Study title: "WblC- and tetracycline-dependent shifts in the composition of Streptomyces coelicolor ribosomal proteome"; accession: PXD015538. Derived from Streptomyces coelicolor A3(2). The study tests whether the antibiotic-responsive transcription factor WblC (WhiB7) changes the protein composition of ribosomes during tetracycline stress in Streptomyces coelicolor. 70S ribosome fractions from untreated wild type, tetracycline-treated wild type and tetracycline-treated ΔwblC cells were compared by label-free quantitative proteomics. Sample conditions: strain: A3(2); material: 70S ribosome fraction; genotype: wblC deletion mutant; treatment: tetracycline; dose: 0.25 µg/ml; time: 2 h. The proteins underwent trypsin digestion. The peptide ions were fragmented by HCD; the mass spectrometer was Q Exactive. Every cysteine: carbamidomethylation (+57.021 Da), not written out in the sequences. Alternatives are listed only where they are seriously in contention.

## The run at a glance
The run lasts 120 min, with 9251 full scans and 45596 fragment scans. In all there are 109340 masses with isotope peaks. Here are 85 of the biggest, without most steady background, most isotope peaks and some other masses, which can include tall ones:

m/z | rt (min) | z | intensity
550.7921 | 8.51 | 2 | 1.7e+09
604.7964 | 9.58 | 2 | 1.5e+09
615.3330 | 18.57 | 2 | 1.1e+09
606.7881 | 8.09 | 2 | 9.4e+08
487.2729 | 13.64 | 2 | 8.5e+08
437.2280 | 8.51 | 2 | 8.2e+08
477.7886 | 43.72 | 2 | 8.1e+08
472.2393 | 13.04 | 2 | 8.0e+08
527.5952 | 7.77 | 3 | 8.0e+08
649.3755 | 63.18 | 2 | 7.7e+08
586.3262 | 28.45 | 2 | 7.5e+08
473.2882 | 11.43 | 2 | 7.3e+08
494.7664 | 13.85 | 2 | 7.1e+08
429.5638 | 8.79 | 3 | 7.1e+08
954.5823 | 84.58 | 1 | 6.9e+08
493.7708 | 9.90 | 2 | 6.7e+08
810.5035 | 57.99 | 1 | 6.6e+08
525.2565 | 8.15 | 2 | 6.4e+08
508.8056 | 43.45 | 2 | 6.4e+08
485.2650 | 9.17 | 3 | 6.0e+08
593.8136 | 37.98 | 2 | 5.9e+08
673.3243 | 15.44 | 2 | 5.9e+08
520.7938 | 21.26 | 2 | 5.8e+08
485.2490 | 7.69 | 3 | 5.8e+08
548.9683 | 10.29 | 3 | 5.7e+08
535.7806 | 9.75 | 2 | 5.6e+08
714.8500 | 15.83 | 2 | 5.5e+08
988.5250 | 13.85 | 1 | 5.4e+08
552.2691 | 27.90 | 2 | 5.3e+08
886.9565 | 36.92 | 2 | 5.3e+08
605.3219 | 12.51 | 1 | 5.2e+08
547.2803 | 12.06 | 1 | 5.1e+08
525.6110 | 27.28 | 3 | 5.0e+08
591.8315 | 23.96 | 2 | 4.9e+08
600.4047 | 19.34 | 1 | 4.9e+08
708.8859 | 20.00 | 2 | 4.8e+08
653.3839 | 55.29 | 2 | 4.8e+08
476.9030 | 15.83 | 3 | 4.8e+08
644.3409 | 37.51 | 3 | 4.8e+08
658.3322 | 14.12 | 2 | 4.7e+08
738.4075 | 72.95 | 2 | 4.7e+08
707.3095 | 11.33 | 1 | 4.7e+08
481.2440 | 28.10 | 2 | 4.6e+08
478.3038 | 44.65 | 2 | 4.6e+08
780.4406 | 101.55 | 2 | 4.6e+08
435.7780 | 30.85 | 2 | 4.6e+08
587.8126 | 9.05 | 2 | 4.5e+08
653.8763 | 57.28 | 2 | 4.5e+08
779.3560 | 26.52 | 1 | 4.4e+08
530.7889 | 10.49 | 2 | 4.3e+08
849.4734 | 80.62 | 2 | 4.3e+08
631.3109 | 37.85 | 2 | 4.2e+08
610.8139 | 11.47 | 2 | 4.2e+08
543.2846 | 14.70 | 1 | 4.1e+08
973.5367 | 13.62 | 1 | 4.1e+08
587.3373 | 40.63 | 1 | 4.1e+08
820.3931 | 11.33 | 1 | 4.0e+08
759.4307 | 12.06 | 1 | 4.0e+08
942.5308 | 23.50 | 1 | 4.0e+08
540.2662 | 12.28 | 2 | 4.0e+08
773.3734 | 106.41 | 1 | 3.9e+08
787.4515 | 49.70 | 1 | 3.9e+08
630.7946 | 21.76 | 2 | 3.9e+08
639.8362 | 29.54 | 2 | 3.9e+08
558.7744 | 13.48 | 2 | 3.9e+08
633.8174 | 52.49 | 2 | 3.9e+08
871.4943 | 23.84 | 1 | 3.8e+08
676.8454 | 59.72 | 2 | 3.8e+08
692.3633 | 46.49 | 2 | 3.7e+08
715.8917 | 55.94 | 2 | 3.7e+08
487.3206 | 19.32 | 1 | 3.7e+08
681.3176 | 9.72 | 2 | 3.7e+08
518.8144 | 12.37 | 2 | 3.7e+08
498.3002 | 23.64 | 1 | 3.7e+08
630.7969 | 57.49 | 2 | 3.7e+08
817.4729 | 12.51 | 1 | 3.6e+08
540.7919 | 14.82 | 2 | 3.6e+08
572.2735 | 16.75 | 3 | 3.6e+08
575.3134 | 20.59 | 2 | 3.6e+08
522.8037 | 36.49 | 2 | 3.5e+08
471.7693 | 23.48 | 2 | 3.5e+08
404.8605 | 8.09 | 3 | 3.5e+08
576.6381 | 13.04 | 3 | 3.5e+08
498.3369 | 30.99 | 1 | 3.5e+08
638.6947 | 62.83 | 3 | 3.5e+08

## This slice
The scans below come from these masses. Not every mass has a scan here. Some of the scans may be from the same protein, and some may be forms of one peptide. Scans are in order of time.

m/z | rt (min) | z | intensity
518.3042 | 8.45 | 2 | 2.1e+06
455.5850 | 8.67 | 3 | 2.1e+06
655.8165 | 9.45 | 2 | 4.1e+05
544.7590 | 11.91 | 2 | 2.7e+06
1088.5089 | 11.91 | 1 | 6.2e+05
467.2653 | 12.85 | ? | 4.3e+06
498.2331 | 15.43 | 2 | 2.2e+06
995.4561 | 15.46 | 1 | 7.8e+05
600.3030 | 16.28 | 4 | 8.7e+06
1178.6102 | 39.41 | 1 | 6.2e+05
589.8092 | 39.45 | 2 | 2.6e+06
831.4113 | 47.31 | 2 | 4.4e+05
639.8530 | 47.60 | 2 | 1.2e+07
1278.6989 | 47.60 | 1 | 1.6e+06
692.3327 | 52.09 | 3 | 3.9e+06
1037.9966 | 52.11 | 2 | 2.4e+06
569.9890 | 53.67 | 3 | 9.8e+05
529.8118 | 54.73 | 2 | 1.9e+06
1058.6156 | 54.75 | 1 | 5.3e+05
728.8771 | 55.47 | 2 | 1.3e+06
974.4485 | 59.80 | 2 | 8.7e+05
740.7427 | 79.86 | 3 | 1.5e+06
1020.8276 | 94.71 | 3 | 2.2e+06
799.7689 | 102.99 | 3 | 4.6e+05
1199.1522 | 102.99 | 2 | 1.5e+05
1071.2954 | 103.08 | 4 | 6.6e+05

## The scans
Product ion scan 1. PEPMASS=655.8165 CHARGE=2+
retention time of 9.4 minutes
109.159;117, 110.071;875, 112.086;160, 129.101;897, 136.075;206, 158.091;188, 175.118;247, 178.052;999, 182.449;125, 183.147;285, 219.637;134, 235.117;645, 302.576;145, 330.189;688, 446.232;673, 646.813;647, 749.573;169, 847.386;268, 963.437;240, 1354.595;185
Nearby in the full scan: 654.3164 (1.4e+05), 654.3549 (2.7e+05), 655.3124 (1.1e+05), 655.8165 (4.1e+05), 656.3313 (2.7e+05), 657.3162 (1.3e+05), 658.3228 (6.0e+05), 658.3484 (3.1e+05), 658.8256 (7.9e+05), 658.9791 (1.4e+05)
Assignments:
| m/z | ion |
|---|---|
| 175.118 | y1 +R |
| 446.232 | y4 +SPS |
| 963.437 | y9 |
| 235.117 | b2 +HP |
| 158.091 | y1-NH3 |
| 330.189 | b3-H2O |
| 847.386 | b8-H2O |
| 646.813 | precursor-H2O^2 |
| 110.071 | immonium H |
| 112.086 | immonium R-NH3 |
Putative IDs: {"HPLTTEADSPSR": "90%"}
From: ATP synthase gamma chain (atpG, Q9K4D4)

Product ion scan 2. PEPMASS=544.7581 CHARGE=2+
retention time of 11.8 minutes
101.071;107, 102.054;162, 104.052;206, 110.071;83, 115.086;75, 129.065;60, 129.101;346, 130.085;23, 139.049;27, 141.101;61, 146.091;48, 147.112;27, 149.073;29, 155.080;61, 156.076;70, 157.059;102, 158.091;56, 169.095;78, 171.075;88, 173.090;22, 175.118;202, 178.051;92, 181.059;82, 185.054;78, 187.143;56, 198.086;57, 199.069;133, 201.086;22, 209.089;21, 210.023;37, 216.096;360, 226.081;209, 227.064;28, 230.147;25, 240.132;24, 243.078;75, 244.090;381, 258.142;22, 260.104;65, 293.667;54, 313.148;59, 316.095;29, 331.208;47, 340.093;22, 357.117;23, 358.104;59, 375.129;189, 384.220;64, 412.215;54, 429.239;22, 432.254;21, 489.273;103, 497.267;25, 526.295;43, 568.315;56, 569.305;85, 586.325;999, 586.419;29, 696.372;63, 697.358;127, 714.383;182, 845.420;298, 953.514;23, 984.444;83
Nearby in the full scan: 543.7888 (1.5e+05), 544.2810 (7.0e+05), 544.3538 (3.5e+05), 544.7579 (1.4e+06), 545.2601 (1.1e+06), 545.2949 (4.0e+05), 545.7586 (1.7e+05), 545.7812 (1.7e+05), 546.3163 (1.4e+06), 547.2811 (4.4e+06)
Assignments:
| m/z | ion |
|---|---|
| 175.118 | y1 +R |
| 331.208 | y3 +GV |
| 432.254 | y4 +T |
| 489.273 | y5 +G |
| 586.325 | y6 +P |
| 293.667 | y6^2 |
| 714.383 | y7 +Q |
| 845.420 | y8 +M |
| 244.090 | b2 +NE |
| 375.129 | b3 +M |
| 158.091 | y1-NH3 |
| 568.315 | y6-H2O |
| 569.305 | y6-NH3 |
| 696.372 | y7-H2O |
| 697.358 | y7-NH3 |
| 226.081 | b2-H2O |
| 227.064 | b2-NH3 |
| 357.117 | b3-H2O |
| 358.104 | b3-NH3 |
| 216.096 | a2 |
| 155.080 | int PG |
| 240.132 | int TGV-H2O |
| 258.142 | int TGV |
| 260.104 | int MQ |
| 313.148 | int PGTG |
| 412.215 | int PGTGV |
| 101.071 | immonium Q |
| 102.054 | immonium E |
| 104.052 | immonium M |
Putative IDs: {"NEMQPGTGVR": "99%"}
From: Secreted protein (SCO1517, Q9L292)

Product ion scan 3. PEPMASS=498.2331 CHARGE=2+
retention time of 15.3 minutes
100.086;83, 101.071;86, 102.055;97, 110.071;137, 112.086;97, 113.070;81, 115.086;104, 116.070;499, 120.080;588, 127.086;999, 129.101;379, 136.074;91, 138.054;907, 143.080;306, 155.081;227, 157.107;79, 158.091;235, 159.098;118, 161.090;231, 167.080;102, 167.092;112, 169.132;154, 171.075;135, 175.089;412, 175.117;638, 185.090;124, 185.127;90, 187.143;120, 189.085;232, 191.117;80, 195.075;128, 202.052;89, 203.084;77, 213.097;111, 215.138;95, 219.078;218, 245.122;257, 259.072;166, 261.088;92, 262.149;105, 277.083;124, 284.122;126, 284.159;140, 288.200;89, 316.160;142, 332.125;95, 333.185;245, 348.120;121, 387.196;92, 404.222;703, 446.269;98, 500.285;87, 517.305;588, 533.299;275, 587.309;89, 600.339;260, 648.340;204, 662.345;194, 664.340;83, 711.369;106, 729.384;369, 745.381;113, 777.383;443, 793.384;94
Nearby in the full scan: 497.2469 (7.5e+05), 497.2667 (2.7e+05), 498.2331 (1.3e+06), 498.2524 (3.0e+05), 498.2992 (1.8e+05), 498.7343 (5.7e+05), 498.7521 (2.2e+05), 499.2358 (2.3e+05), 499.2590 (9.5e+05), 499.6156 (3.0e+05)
Assignments:
| m/z | ion |
|---|---|
| 175.117 | y1 +R |
| 262.149 | y2 +S |
| 333.185 | y3 +A |
| 404.222 | y4 +A |
| 517.305 | y5 +I |
| 648.340 | y6 +M |
| 777.383 | y7 +E |
| 219.078 | b2 +AM[Oxidation] |
| 348.120 | b3 +E |
| 157.107 | y1-H2O |
| 158.091 | y1-NH3 |
| 245.122 | y2-NH3 |
| 316.160 | y3-NH3 |
| 387.196 | y4-NH3 |
| 155.081 | b2-CH4SO |
| 284.122 | b3-CH4SO |
| 102.055 | immonium E |
| 112.086 | immonium R-NH3 |
Putative IDs: {"AM[Oxidation]EMIAASR": "99%"}
From: ATP synthase gamma chain (atpG, Q9K4D4)

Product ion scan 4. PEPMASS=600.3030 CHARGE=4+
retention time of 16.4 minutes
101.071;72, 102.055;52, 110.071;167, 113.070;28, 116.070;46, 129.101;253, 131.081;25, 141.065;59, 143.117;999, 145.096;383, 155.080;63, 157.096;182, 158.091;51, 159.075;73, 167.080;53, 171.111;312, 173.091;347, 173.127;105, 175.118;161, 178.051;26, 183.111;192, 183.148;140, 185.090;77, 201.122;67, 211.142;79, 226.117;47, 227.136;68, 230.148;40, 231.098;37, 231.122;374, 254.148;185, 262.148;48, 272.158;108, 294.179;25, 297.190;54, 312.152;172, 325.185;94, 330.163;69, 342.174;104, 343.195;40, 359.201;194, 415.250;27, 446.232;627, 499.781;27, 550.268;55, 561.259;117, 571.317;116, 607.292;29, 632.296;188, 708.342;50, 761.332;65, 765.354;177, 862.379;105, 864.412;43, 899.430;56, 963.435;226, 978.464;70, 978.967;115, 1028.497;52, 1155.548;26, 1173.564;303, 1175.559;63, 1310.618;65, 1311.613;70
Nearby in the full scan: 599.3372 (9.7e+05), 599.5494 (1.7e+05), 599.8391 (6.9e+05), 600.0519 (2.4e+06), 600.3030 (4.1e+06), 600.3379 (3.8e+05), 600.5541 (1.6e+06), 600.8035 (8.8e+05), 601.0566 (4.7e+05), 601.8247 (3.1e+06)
Assignments:
| m/z | ion |
|---|---|
| 175.118 | y1 +R |
| 262.148 | y2 +S |
| 359.201 | y3 +P |
| 446.232 | y4 +S |
| 561.259 | y5 +D |
| 632.296 | y6 +A |
| 761.332 | y7 +E |
| 862.379 | y8 +T |
| 963.435 | y9 +T |
| 1173.564 | y11 +PL |
| 1310.618 | y12 +H |
| 899.430 | y17^2 |
| 978.464 | y19^2 +GT |
| 171.111 | b2 +AV |
| 272.158 | b3 +T |
| 343.195 | b4 +A |
| 158.091 | y1-NH3 |
| 342.174 | y3-NH3 |
| 1155.548 | y11-H2O |
| 254.148 | b3-H2O |
| 325.185 | b4-H2O |
| 143.117 | a2 |
| 129.101 | int VG-CO |
| 131.081 | int GT-CO |
| 141.065 | int GT-H2O |
| 145.096 | int TA-CO |
| 155.080 | int TA-H2O |
| 157.096 | int VG |
| 159.075 | int GT |
| 167.080 | int SP-H2O |
| 173.091 | int TA |
| 173.127 | int VT-CO |
| 183.111 | int VT-H2O |
| 183.148 | int PL-CO |
| 185.090 | int SP |
| 201.122 | int VT |
| 211.142 | int PL |
| 230.148 | int TK |
| 102.055 | immonium E |
| 110.071 | immonium H |
| 978.967 | y19^2 13C |
| 1311.613 | y12 13C |
Putative IDs: {"AVTAVGTGSNTKHPLTTEADSPSR with an M+1 precursor": "99%"}
From: ATP synthase gamma chain (atpG, Q9K4D4)

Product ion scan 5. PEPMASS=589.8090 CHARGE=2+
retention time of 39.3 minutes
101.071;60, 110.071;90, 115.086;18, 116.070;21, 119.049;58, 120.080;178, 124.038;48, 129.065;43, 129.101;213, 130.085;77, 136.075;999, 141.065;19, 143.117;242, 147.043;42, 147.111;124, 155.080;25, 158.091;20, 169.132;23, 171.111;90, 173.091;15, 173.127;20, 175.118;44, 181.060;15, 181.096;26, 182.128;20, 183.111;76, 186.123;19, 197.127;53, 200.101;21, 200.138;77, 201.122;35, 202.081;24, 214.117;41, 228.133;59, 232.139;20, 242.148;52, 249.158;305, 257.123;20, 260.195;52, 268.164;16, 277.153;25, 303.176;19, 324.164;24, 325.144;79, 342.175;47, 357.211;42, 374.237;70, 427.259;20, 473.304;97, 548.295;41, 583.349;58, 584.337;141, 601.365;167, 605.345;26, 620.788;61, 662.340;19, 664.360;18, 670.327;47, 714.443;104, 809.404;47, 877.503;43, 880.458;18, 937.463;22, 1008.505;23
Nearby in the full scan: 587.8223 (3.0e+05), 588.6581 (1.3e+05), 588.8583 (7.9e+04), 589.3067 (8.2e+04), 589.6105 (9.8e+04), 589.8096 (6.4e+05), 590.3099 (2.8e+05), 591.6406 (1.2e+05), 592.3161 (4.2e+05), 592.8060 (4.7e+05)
Assignments:
| m/z | ion |
|---|---|
| 147.111 | y1 +K |
| 260.195 | y2 +I |
| 548.295 | y5 +SNS |
| 662.340 | y6 +N |
| 809.404 | y7 +F |
| 937.463 | y9 +GA |
| 1008.505 | y10 +A |
| 171.111 | b2 +GL |
| 242.148 | b3 +A |
| 129.101 | y1-H2O |
| 130.085 | y1-NH3 |
| 143.117 | a2 |
| 200.101 | int AGA |
| 120.080 | immonium F |
Putative IDs: {"GLAGAFNSNSIK": "98%"}
From: ATP synthase gamma chain (atpG, Q9K4D4)

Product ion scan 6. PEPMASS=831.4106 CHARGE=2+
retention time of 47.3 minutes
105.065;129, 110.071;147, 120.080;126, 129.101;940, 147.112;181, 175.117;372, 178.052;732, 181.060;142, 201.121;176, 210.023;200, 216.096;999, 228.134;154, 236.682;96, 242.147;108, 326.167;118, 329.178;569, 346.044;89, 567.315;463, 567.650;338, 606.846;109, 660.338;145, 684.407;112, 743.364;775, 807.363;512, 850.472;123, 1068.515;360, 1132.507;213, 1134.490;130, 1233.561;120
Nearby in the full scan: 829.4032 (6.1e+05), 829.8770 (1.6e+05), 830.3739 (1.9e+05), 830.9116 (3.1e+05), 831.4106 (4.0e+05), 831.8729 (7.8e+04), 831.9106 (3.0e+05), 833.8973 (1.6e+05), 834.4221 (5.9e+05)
Assignments:
| m/z | ion |
|---|---|
| 175.117 | y1 +R |
| 807.363 | y7 |
| 1132.507 | y10 +PID |
| 1233.561 | y11 +T |
| 216.096 | b2 +SQ |
| 329.178 | b3 +L |
| 743.364 | y7-CH4SO |
| 1068.515 | y10-CH4SO |
| 326.167 | int PID |
Putative IDs: {"SQLVTPIDPSSVM[Oxidation]DR with an M+1 precursor": "85%"}
From: ATP-binding protein (SCO3261, Q9X8D4)

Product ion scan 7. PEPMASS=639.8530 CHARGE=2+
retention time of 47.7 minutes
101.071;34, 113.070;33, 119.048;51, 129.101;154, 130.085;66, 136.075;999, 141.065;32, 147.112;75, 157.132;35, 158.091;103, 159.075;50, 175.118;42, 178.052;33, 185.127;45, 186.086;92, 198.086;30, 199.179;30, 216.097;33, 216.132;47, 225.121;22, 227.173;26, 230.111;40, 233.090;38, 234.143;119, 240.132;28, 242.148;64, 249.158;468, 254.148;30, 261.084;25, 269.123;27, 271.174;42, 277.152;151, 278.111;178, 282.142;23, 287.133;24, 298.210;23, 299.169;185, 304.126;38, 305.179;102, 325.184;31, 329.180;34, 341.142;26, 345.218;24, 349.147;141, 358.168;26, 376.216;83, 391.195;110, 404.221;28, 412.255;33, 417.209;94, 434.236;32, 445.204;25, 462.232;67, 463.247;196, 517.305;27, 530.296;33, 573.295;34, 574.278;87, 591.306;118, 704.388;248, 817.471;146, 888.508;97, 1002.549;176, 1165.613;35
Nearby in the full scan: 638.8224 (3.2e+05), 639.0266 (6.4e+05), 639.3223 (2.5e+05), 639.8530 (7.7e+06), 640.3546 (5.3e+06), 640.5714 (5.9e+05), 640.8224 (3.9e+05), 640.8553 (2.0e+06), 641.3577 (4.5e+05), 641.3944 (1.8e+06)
Assignments:
| m/z | ion |
|---|---|
| 147.112 | y1 +K |
| 234.143 | y2 +S |
| 305.179 | y3 +A |
| 376.216 | y4 +A |
| 463.247 | y5 +S |
| 591.306 | y6 +Q |
| 704.388 | y7 +L |
| 817.471 | y8 +L |
| 888.508 | y9 +A |
| 1002.549 | y10 +N |
| 1165.613 | y11 +Y |
| 277.152 | b2 +IY |
| 391.195 | b3 +N |
| 462.232 | b4 +A |
| 129.101 | y1-H2O |
| 130.085 | y1-NH3 |
| 216.132 | y2-H2O |
| 573.295 | y6-H2O |
| 574.278 | y6-NH3 |
| 445.204 | b4-NH3 |
| 249.158 | a2 |
| 434.236 | a4 |
| 141.065 | int SA-H2O |
| 157.132 | int AL-CO |
| 158.091 | int NA-CO |
| 159.075 | int SA |
| 185.127 | int AL |
| 186.086 | int NA |
| 198.086 | int QS-H2O |
| 199.179 | int LL-CO |
| 216.097 | int QS |
| 227.173 | int LL |
| 230.111 | int SAA |
| 242.148 | int LQ |
| 269.123 | int QSA-H2O |
| 278.111 | int YN |
| 287.133 | int QSA |
| 298.210 | int ALL |
| 299.169 | int NAL |
| 329.180 | int LQS |
| 349.147 | int YNA |
| 358.168 | int QSAA |
| 412.255 | int NALL |
| 101.071 | immonium Q |
| 136.075 | immonium Y |
Putative IDs: {"IYNALLQSAASK": "99%"}
From: ATP synthase gamma chain (atpG, Q9K4D4)

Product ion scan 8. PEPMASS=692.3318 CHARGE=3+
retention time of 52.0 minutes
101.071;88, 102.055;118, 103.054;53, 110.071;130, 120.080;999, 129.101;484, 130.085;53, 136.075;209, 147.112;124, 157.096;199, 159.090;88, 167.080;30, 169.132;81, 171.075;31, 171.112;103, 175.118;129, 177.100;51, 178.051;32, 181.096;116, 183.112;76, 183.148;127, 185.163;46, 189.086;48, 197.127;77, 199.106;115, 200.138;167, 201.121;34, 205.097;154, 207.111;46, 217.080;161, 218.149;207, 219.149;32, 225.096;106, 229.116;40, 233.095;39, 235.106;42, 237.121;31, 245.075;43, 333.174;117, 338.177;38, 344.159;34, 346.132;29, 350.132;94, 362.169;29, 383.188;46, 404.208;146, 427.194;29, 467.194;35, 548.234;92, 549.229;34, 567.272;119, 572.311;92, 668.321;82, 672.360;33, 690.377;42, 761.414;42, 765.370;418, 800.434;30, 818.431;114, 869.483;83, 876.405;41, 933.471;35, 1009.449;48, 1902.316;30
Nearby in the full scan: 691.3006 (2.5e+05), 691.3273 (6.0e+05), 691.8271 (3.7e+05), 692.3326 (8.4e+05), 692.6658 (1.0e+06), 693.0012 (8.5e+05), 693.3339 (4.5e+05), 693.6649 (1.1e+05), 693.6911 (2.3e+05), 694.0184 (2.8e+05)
Assignments:
| m/z | ion |
|---|---|
| 147.112 | y1 +K |
| 218.149 | y2 +A |
| 333.174 | y3 +D |
| 404.208 | y4 +A |
| 567.272 | y5 +Y |
| 668.321 | y6 +T |
| 765.370 | y7 +P |
| 383.188 | y7^2 |
| 1009.449 | y9 +DE |
| 690.377 | b6 |
| 761.414 | b7 +A |
| 818.431 | b8 +G |
| 129.101 | y1-H2O |
| 130.085 | y1-NH3 |
| 200.138 | y2-H2O |
| 201.121 | y2-NH3 |
| 876.405 | y8-H2O |
| 672.360 | b6-H2O |
| 800.434 | b8-H2O |
| 171.112 | int PT-CO |
| 177.100 | int GF-CO |
| 181.096 | int PT-H2O |
| 189.086 | int ES-CO |
| 199.106 | int PT |
| 205.097 | int GF |
| 207.111 | int SF-CO |
| 217.080 | int ES |
| 229.116 | int VE |
| 235.106 | int SF |
| 245.075 | int DE |
| 344.159 | int PTY-H2O |
| 350.132 | int YAD |
| 362.169 | int PTY |
| 548.234 | int PTYAD |
| 102.055 | immonium E |
| 120.080 | immonium F |
| 136.075 | immonium Y |
Putative IDs: {"KVVESFAGFTDEPTYADAK": "99%"}
From: ATP synthase gamma chain (atpG, Q9K4D4)

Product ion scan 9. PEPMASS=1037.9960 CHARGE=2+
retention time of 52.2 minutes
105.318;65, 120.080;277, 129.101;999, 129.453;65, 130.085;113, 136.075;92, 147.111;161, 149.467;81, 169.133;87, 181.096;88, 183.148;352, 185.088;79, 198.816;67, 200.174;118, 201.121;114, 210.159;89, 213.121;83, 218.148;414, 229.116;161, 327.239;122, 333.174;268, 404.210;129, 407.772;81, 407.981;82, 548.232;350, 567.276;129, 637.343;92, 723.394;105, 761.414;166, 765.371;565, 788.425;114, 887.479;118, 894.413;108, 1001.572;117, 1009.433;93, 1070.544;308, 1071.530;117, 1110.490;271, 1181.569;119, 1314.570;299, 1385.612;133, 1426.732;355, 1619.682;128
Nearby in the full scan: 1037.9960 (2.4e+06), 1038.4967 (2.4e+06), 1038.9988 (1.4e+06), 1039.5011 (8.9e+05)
The same neutral mass as scan 8, in a different charge state and at about the same time. Recurring here: that scan's b7, y1, y2, y3, y4, y5, y7 and y9.
Assignments:
| m/z | ion |
|---|---|
| 147.111 | y1 +K |
| 218.148 | y2 +A |
| 333.174 | y3 +D |
| 404.210 | y4 +A |
| 567.276 | y5 +Y |
| 765.371 | y7 +PT |
| 894.413 | y8 +E |
| 1009.433 | y9 +D |
| 1110.490 | y10 +T |
| 1314.570 | y12 +GF |
| 1385.612 | y13 +A |
| 327.239 | b3 +KVV |
| 761.414 | b7 |
| 1181.569 | b11 |
| 129.101 | y1-H2O |
| 130.085 | y1-NH3 |
| 201.121 | y2-NH3 |
| 210.159 | b2-H2O |
| 200.174 | a2 |
| 229.116 | int VE |
| 548.232 | int PTYAD |
| 120.080 | immonium F |
| 136.075 | immonium Y |
Putative IDs: {"KVVESFAGFTDEPTYADAK": "99%"}
From: ATP synthase gamma chain (atpG, Q9K4D4)

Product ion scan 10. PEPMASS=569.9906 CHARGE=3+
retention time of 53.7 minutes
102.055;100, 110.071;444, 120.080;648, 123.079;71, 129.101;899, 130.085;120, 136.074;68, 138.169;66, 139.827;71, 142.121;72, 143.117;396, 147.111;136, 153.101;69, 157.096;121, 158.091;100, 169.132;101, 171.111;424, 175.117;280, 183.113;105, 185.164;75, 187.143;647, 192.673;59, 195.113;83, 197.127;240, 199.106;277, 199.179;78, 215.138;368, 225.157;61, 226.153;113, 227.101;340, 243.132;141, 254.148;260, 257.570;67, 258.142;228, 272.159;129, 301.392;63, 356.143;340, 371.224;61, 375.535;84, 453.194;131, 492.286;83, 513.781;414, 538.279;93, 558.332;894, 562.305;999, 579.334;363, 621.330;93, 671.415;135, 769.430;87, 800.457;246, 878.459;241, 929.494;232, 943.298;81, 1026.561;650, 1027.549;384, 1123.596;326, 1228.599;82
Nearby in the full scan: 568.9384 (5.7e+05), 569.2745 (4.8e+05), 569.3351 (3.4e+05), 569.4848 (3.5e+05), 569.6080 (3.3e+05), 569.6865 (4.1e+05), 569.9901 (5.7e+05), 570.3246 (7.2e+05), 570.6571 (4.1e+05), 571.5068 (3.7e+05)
Assignments:
| m/z | ion |
|---|---|
| 175.117 | y1 +R |
| 558.332 | y5 |
| 671.415 | y6 +I |
| 800.457 | y7 +E |
| 929.494 | y8 +E |
| 1026.561 | y9 +P |
| 513.781 | y9^2 |
| 1123.596 | y10 +P |
| 562.305 | y10^2 |
| 157.096 | b2 +VG |
| 371.224 | b4 +IT |
| 158.091 | y1-NH3 |
| 129.101 | a2 |
| 254.148 | int GIT-H2O |
| 272.159 | int GIT |
| 356.143 | int PEE |
| 453.194 | int PPEE |
| 102.055 | immonium E |
Putative IDs: {"VGITLTPPEEIPKTGR": "99%"}
From: ATP-binding protein (SCO3261, Q9X8D4)

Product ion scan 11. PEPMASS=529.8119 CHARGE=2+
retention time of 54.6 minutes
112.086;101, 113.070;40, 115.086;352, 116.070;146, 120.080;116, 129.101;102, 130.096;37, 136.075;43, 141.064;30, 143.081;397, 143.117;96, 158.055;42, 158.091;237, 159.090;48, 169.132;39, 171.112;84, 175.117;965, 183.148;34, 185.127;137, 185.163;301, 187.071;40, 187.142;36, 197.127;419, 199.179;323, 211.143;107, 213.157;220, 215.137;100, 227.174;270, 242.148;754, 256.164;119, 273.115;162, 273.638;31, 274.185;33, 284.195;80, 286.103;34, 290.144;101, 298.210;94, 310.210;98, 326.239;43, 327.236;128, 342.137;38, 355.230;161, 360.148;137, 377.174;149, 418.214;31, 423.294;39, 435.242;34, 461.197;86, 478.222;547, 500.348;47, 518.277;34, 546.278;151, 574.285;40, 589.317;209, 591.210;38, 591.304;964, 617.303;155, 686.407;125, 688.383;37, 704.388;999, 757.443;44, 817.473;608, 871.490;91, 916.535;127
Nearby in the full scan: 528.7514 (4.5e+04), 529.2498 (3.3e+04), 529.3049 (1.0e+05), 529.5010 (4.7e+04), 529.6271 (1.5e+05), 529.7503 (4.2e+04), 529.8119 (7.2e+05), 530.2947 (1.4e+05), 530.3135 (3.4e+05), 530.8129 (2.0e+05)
Assignments:
| m/z | ion |
|---|---|
| 175.117 | y1 +R |
| 290.144 | y2 +D |
| 377.174 | y3 +S |
| 478.222 | y4 +T |
| 591.304 | y5 +L |
| 704.388 | y6 +L |
| 817.473 | y7 +L |
| 916.535 | y8 +V |
| 143.081 | b2 +AA |
| 242.148 | b3 +V |
| 355.230 | b4 +L |
| 158.091 | y1-NH3 |
| 273.115 | y2-NH3 |
| 360.148 | y3-NH3 |
| 461.197 | y4-NH3 |
| 115.086 | a2 |
| 327.236 | a4 |
| 143.117 | int AV-CO |
| 171.112 | int AV |
| 185.163 | int VL-CO |
| 187.142 | int LT-CO |
| 197.127 | int LT-H2O |
| 199.179 | int LL-CO |
| 213.157 | int VL |
| 215.137 | int LT |
| 227.174 | int LL |
| 284.195 | int AVL |
| 326.239 | int VLL |
| 112.086 | immonium R-NH3 |
Putative IDs: {"AAVLLLTSDR": "99%"}
From: ATP synthase gamma chain (atpG, Q9K4D4)

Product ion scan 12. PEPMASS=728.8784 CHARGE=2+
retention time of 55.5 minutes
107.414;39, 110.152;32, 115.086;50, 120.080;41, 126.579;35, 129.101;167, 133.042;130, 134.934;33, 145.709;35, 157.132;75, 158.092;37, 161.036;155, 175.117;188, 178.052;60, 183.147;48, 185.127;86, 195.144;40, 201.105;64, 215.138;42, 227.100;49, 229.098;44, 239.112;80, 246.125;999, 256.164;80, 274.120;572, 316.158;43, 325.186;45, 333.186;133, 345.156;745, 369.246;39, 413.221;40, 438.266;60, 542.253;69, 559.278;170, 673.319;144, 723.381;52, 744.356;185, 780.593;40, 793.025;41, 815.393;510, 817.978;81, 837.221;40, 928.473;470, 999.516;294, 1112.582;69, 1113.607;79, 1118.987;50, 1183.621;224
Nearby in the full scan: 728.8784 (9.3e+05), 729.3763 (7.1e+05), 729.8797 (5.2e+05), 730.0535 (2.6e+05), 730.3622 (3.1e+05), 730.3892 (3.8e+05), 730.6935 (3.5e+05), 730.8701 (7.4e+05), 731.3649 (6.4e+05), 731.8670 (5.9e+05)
Assignments:
| m/z | ion |
|---|---|
| 175.117 | y1 +R |
| 333.186 | y3 +TG |
| 559.278 | y5 +PE |
| 673.319 | y6 +N |
| 744.356 | y7 +A |
| 815.393 | y8 +A |
| 928.473 | y9 +L |
| 999.516 | y10 +A |
| 1112.582 | y11 +L |
| 1183.621 | y12 +A |
| 274.120 | b2 +CI |
| 345.156 | b3 +A |
| 158.092 | y1-NH3 |
| 316.158 | y3-NH3 |
| 542.253 | y5-NH3 |
| 133.042 | a1 |
| 246.125 | a2 |
| 157.132 | int IA-CO |
| 185.127 | int IA |
| 227.100 | int PE |
| 256.164 | int ALA |
| 369.246 | int IALA |
Putative IDs: {"CIALALAANPETGR": "99%"}
From: ATP-binding protein (SCO3261, Q9X8D4)

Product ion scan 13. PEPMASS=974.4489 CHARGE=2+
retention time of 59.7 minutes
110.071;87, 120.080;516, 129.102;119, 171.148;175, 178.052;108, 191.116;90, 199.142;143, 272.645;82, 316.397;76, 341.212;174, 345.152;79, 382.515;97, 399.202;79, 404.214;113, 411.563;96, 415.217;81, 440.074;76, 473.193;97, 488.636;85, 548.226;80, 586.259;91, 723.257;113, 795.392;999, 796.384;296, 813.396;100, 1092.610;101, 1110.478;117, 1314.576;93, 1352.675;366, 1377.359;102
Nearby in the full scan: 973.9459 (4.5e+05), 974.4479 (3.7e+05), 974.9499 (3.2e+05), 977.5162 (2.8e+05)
Assignments:
| m/z | ion |
|---|---|
| 404.214 | y4 |
| 1110.478 | y10 |
| 1314.576 | y12 +GF |
| 199.142 | b2 +VV |
| 415.217 | b4 +ES |
| 129.102 | y1-H2O |
| 171.148 | a2 |
| 120.080 | immonium F |
Putative IDs: {"VVESFAGFTDEPTYADAK with an M+1 precursor": "85%"}
From: ATP synthase gamma chain (atpG, Q9K4D4)

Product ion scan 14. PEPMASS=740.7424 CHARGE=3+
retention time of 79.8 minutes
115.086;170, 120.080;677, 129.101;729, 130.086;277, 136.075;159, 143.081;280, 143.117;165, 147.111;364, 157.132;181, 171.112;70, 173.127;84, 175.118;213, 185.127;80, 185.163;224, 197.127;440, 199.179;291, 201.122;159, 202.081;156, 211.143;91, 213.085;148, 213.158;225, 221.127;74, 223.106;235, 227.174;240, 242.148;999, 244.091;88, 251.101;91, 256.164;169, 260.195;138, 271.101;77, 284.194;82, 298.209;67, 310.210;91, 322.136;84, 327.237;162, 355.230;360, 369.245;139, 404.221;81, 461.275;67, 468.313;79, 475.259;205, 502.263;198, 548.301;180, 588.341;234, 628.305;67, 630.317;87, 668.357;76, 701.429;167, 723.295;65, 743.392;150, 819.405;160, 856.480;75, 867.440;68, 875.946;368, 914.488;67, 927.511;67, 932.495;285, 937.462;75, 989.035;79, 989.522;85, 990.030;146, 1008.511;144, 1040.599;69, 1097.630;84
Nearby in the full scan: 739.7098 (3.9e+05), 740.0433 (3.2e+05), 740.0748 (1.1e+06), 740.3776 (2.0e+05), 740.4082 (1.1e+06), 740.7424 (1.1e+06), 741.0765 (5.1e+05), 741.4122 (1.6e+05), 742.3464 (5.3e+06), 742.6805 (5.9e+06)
Assignments:
| m/z | ion |
|---|---|
| 147.111 | y1 +K |
| 260.195 | y2 +I |
| 461.275 | y4 +NS |
| 548.301 | y5 +S |
| 937.462 | y9 |
| 1008.511 | y10 +A |
| 819.405 | y16^2 |
| 875.946 | y17^2 +L |
| 932.495 | y18^2 +L |
| 989.035 | y19^2 +L |
| 143.081 | b2 +AA |
| 242.148 | b3 +V |
| 355.230 | b4 +L |
| 468.313 | b5 +L |
| 1040.599 | b10 |
| 1097.630 | b11 +G |
| 129.101 | y1-H2O |
| 130.086 | y1-NH3 |
| 867.440 | y17-NH3^2 |
| 115.086 | a2 |
| 327.237 | a4 |
| 143.117 | int AV-CO |
| 157.132 | int LA-CO |
| 171.112 | int AV |
| 173.127 | int SI-CO |
| 185.127 | int LA |
| 185.163 | int VL-CO |
| 199.179 | int LL-CO |
| 201.122 | int SI |
| 202.081 | int NS |
| 213.158 | int VL |
| 227.174 | int LL |
| 284.194 | int AVL |
| 120.080 | immonium F |
Putative IDs: {"AAVLLLTSDRGLAGAFNSNSIK with an M+2 precursor": "99%"}
From: ATP synthase gamma chain (atpG, Q9K4D4)

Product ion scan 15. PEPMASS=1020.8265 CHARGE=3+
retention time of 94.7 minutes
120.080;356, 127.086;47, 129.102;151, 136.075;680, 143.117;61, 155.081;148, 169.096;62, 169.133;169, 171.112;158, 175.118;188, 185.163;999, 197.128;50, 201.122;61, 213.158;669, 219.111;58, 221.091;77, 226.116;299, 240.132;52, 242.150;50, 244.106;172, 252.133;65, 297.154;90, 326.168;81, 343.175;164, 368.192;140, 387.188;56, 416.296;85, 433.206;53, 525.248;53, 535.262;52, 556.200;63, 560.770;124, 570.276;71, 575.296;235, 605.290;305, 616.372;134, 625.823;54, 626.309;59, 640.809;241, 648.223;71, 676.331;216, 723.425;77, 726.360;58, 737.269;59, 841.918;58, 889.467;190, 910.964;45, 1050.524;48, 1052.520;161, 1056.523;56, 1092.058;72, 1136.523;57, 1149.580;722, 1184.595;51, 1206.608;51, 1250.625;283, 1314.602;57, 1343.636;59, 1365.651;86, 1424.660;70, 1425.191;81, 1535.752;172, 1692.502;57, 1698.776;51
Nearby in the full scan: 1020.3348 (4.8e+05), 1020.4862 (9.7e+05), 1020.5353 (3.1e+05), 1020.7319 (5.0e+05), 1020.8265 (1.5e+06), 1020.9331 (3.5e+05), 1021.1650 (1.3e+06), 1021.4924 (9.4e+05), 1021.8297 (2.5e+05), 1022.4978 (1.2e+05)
Assignments:
| m/z | ion |
|---|---|
| 175.118 | y1 +R |
| 416.296 | y3 +KL |
| 616.372 | y5 +AE |
| 889.467 | y8 +GSE |
| 1052.520 | y9 +Y |
| 1149.580 | y10 +P |
| 575.296 | y10^2 |
| 1250.625 | y11 +T |
| 625.823 | y11^2 |
| 1365.651 | y12 +D |
| 1535.752 | y14 +GL |
| 841.918 | y15^2 +F |
| 213.158 | b2 +IV |
| 185.163 | a2 |
| 143.117 | int GL-CO |
| 171.112 | int GL |
| 201.122 | int LS |
| 221.091 | int YG |
| 387.188 | int ALSD |
| 433.206 | int DLFG |
| 120.080 | immonium F |
| 136.075 | immonium Y |
Putative IDs: {"IVYGSGDDAALSDLFGLDTPYGSEAEKLR with an M+1 precursor": "90%"}
From: ATP-binding protein (SCO3261, Q9X8D4)

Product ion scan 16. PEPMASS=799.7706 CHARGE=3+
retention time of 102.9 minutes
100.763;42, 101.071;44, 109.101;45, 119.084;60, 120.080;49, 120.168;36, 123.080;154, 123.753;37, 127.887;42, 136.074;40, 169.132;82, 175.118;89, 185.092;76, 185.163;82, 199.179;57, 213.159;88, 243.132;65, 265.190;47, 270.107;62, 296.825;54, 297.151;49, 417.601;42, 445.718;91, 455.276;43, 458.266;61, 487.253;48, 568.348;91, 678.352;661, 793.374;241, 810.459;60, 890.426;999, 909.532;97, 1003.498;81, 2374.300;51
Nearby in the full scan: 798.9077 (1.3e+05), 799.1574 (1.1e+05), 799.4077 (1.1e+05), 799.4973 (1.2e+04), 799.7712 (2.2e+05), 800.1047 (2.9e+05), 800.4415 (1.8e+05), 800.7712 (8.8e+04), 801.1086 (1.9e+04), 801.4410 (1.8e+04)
Assignments:
| m/z | ion |
|---|---|
| 175.118 | y1 +R |
| 458.266 | y4 +SPV |
| 678.352 | y6 +GY |
| 793.374 | y7 +D |
| 890.426 | y8 +P |
| 445.718 | y8^2 |
| 1003.498 | y9 +L |
| 568.348 | b5 |
| 810.459 | b7 +LE |
| 909.532 | b8 +V |
| 199.179 | a2 |
| 185.092 | int SP |
| 185.163 | int VL-CO |
| 213.159 | int VL |
| 243.132 | int LE |
| 270.107 | int PDG |
| 101.071 | immonium Q |
| 136.074 | immonium Y |
Putative IDs: {"LLQNVLEVLSDGLLPDGYSPVR": "90%"}
From: ATP-binding protein (SCO3261, Q9X8D4)

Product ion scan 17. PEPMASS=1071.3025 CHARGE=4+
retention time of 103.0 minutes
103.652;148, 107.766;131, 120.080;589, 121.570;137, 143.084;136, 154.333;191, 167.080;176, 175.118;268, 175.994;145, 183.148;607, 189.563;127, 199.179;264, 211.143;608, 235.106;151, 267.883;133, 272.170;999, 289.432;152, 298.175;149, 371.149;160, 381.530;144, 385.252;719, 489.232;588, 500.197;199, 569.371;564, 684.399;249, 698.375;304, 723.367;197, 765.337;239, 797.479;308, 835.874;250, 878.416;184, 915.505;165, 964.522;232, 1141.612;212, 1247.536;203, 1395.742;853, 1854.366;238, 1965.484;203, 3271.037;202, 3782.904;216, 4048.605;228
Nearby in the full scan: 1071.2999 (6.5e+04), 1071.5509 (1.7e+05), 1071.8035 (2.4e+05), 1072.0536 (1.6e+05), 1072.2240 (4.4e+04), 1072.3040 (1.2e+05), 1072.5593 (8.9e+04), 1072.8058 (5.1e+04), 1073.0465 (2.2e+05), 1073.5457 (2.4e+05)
Assignments:
| m/z | ion |
|---|---|
| 175.118 | y1 +R |
| 272.170 | y2 +P |
| 385.252 | y3 +L |
| 569.371 | y5 +AL |
| 684.399 | y6 +D |
| 797.479 | y7 +L |
| 1395.742 | y13 |
| 698.375 | y13^2 |
| 199.179 | a2 |
| 183.148 | int LP-CO |
| 211.143 | int LP |
| 298.175 | int PLS |
| 489.232 | int PLYD |
| 500.197 | int PSAED |
| 765.337 | int PLYDFE |
| 120.080 | immonium F |
Putative IDs: {"LLPLSLDEVAEESGAKDEILPLYDFEPSAEDVLDALLPR": "60%"}
From: ATP synthase gamma chain (atpG, Q9K4D4), if the peptide is right

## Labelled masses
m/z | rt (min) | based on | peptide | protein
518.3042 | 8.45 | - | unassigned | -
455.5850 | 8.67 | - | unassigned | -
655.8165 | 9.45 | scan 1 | HPLTTEADSPSR | atpG
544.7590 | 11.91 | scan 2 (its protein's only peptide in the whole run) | NEMQPGTGVR | Secreted protein (Q9L292) (rests on one peptide)
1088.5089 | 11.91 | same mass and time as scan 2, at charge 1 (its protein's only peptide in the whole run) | NEMQPGTGVR | Secreted protein (Q9L292) (rests on one peptide)
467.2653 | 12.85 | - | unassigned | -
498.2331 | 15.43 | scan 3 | AM[Oxidation]EMIAASR | atpG
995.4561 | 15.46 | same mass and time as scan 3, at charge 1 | AM[Oxidation]EMIAASR | atpG
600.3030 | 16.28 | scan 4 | AVTAVGTGSNTKHPLTTEADSPSR with an M+1 precursor | atpG
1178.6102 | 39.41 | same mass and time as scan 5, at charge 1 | GLAGAFNSNSIK | atpG
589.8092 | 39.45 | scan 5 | GLAGAFNSNSIK | atpG
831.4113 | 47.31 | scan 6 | SQLVTPIDPSSVM[Oxidation]DR with an M+1 precursor | ATP-binding protein (Q9X8D4)
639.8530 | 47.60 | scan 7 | IYNALLQSAASK | atpG
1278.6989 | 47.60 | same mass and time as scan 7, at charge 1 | IYNALLQSAASK | atpG
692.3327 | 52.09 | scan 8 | KVVESFAGFTDEPTYADAK | atpG
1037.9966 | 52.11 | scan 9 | KVVESFAGFTDEPTYADAK | atpG
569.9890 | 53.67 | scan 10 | VGITLTPPEEIPKTGR | ATP-binding protein (Q9X8D4)
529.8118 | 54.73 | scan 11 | AAVLLLTSDR | atpG
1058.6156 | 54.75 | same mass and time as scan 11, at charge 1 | AAVLLLTSDR | atpG
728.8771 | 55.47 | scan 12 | CIALALAANPETGR | ATP-binding protein (Q9X8D4)
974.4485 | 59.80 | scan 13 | VVESFAGFTDEPTYADAK with an M+1 precursor | atpG
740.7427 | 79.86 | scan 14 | AAVLLLTSDRGLAGAFNSNSIK with an M+2 precursor | atpG
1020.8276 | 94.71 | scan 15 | IVYGSGDDAALSDLFGLDTPYGSEAEKLR with an M+1 precursor | ATP-binding protein (Q9X8D4)
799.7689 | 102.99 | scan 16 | LLQNVLEVLSDGLLPDGYSPVR | ATP-binding protein (Q9X8D4)
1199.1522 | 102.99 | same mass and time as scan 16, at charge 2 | LLQNVLEVLSDGLLPDGYSPVR | ATP-binding protein (Q9X8D4)
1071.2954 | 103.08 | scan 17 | LLPLSLDEVAEESGAKDEILPLYDFEPSAEDVLDALLPR (uncertain) | atpG, if the peptide is right

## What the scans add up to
- Scans 1, 3, 4, 5, 7, 8, 9, 11, 13 and 14: 9 peptides of ATP synthase gamma chain (atpG, Q9K4D4). These scans cover residues 24-32, 53-98, 133-151 and 237-248 of its 305 residues. Scan 17 may belong here too.
- Scans 6, 10, 12, 15 and 16: 5 peptides of ATP-binding protein (SCO3261, Q9X8D4). These scans cover residues 16-29, 79-94, 150-164, 199-220 and 354-382 of its 431 residues.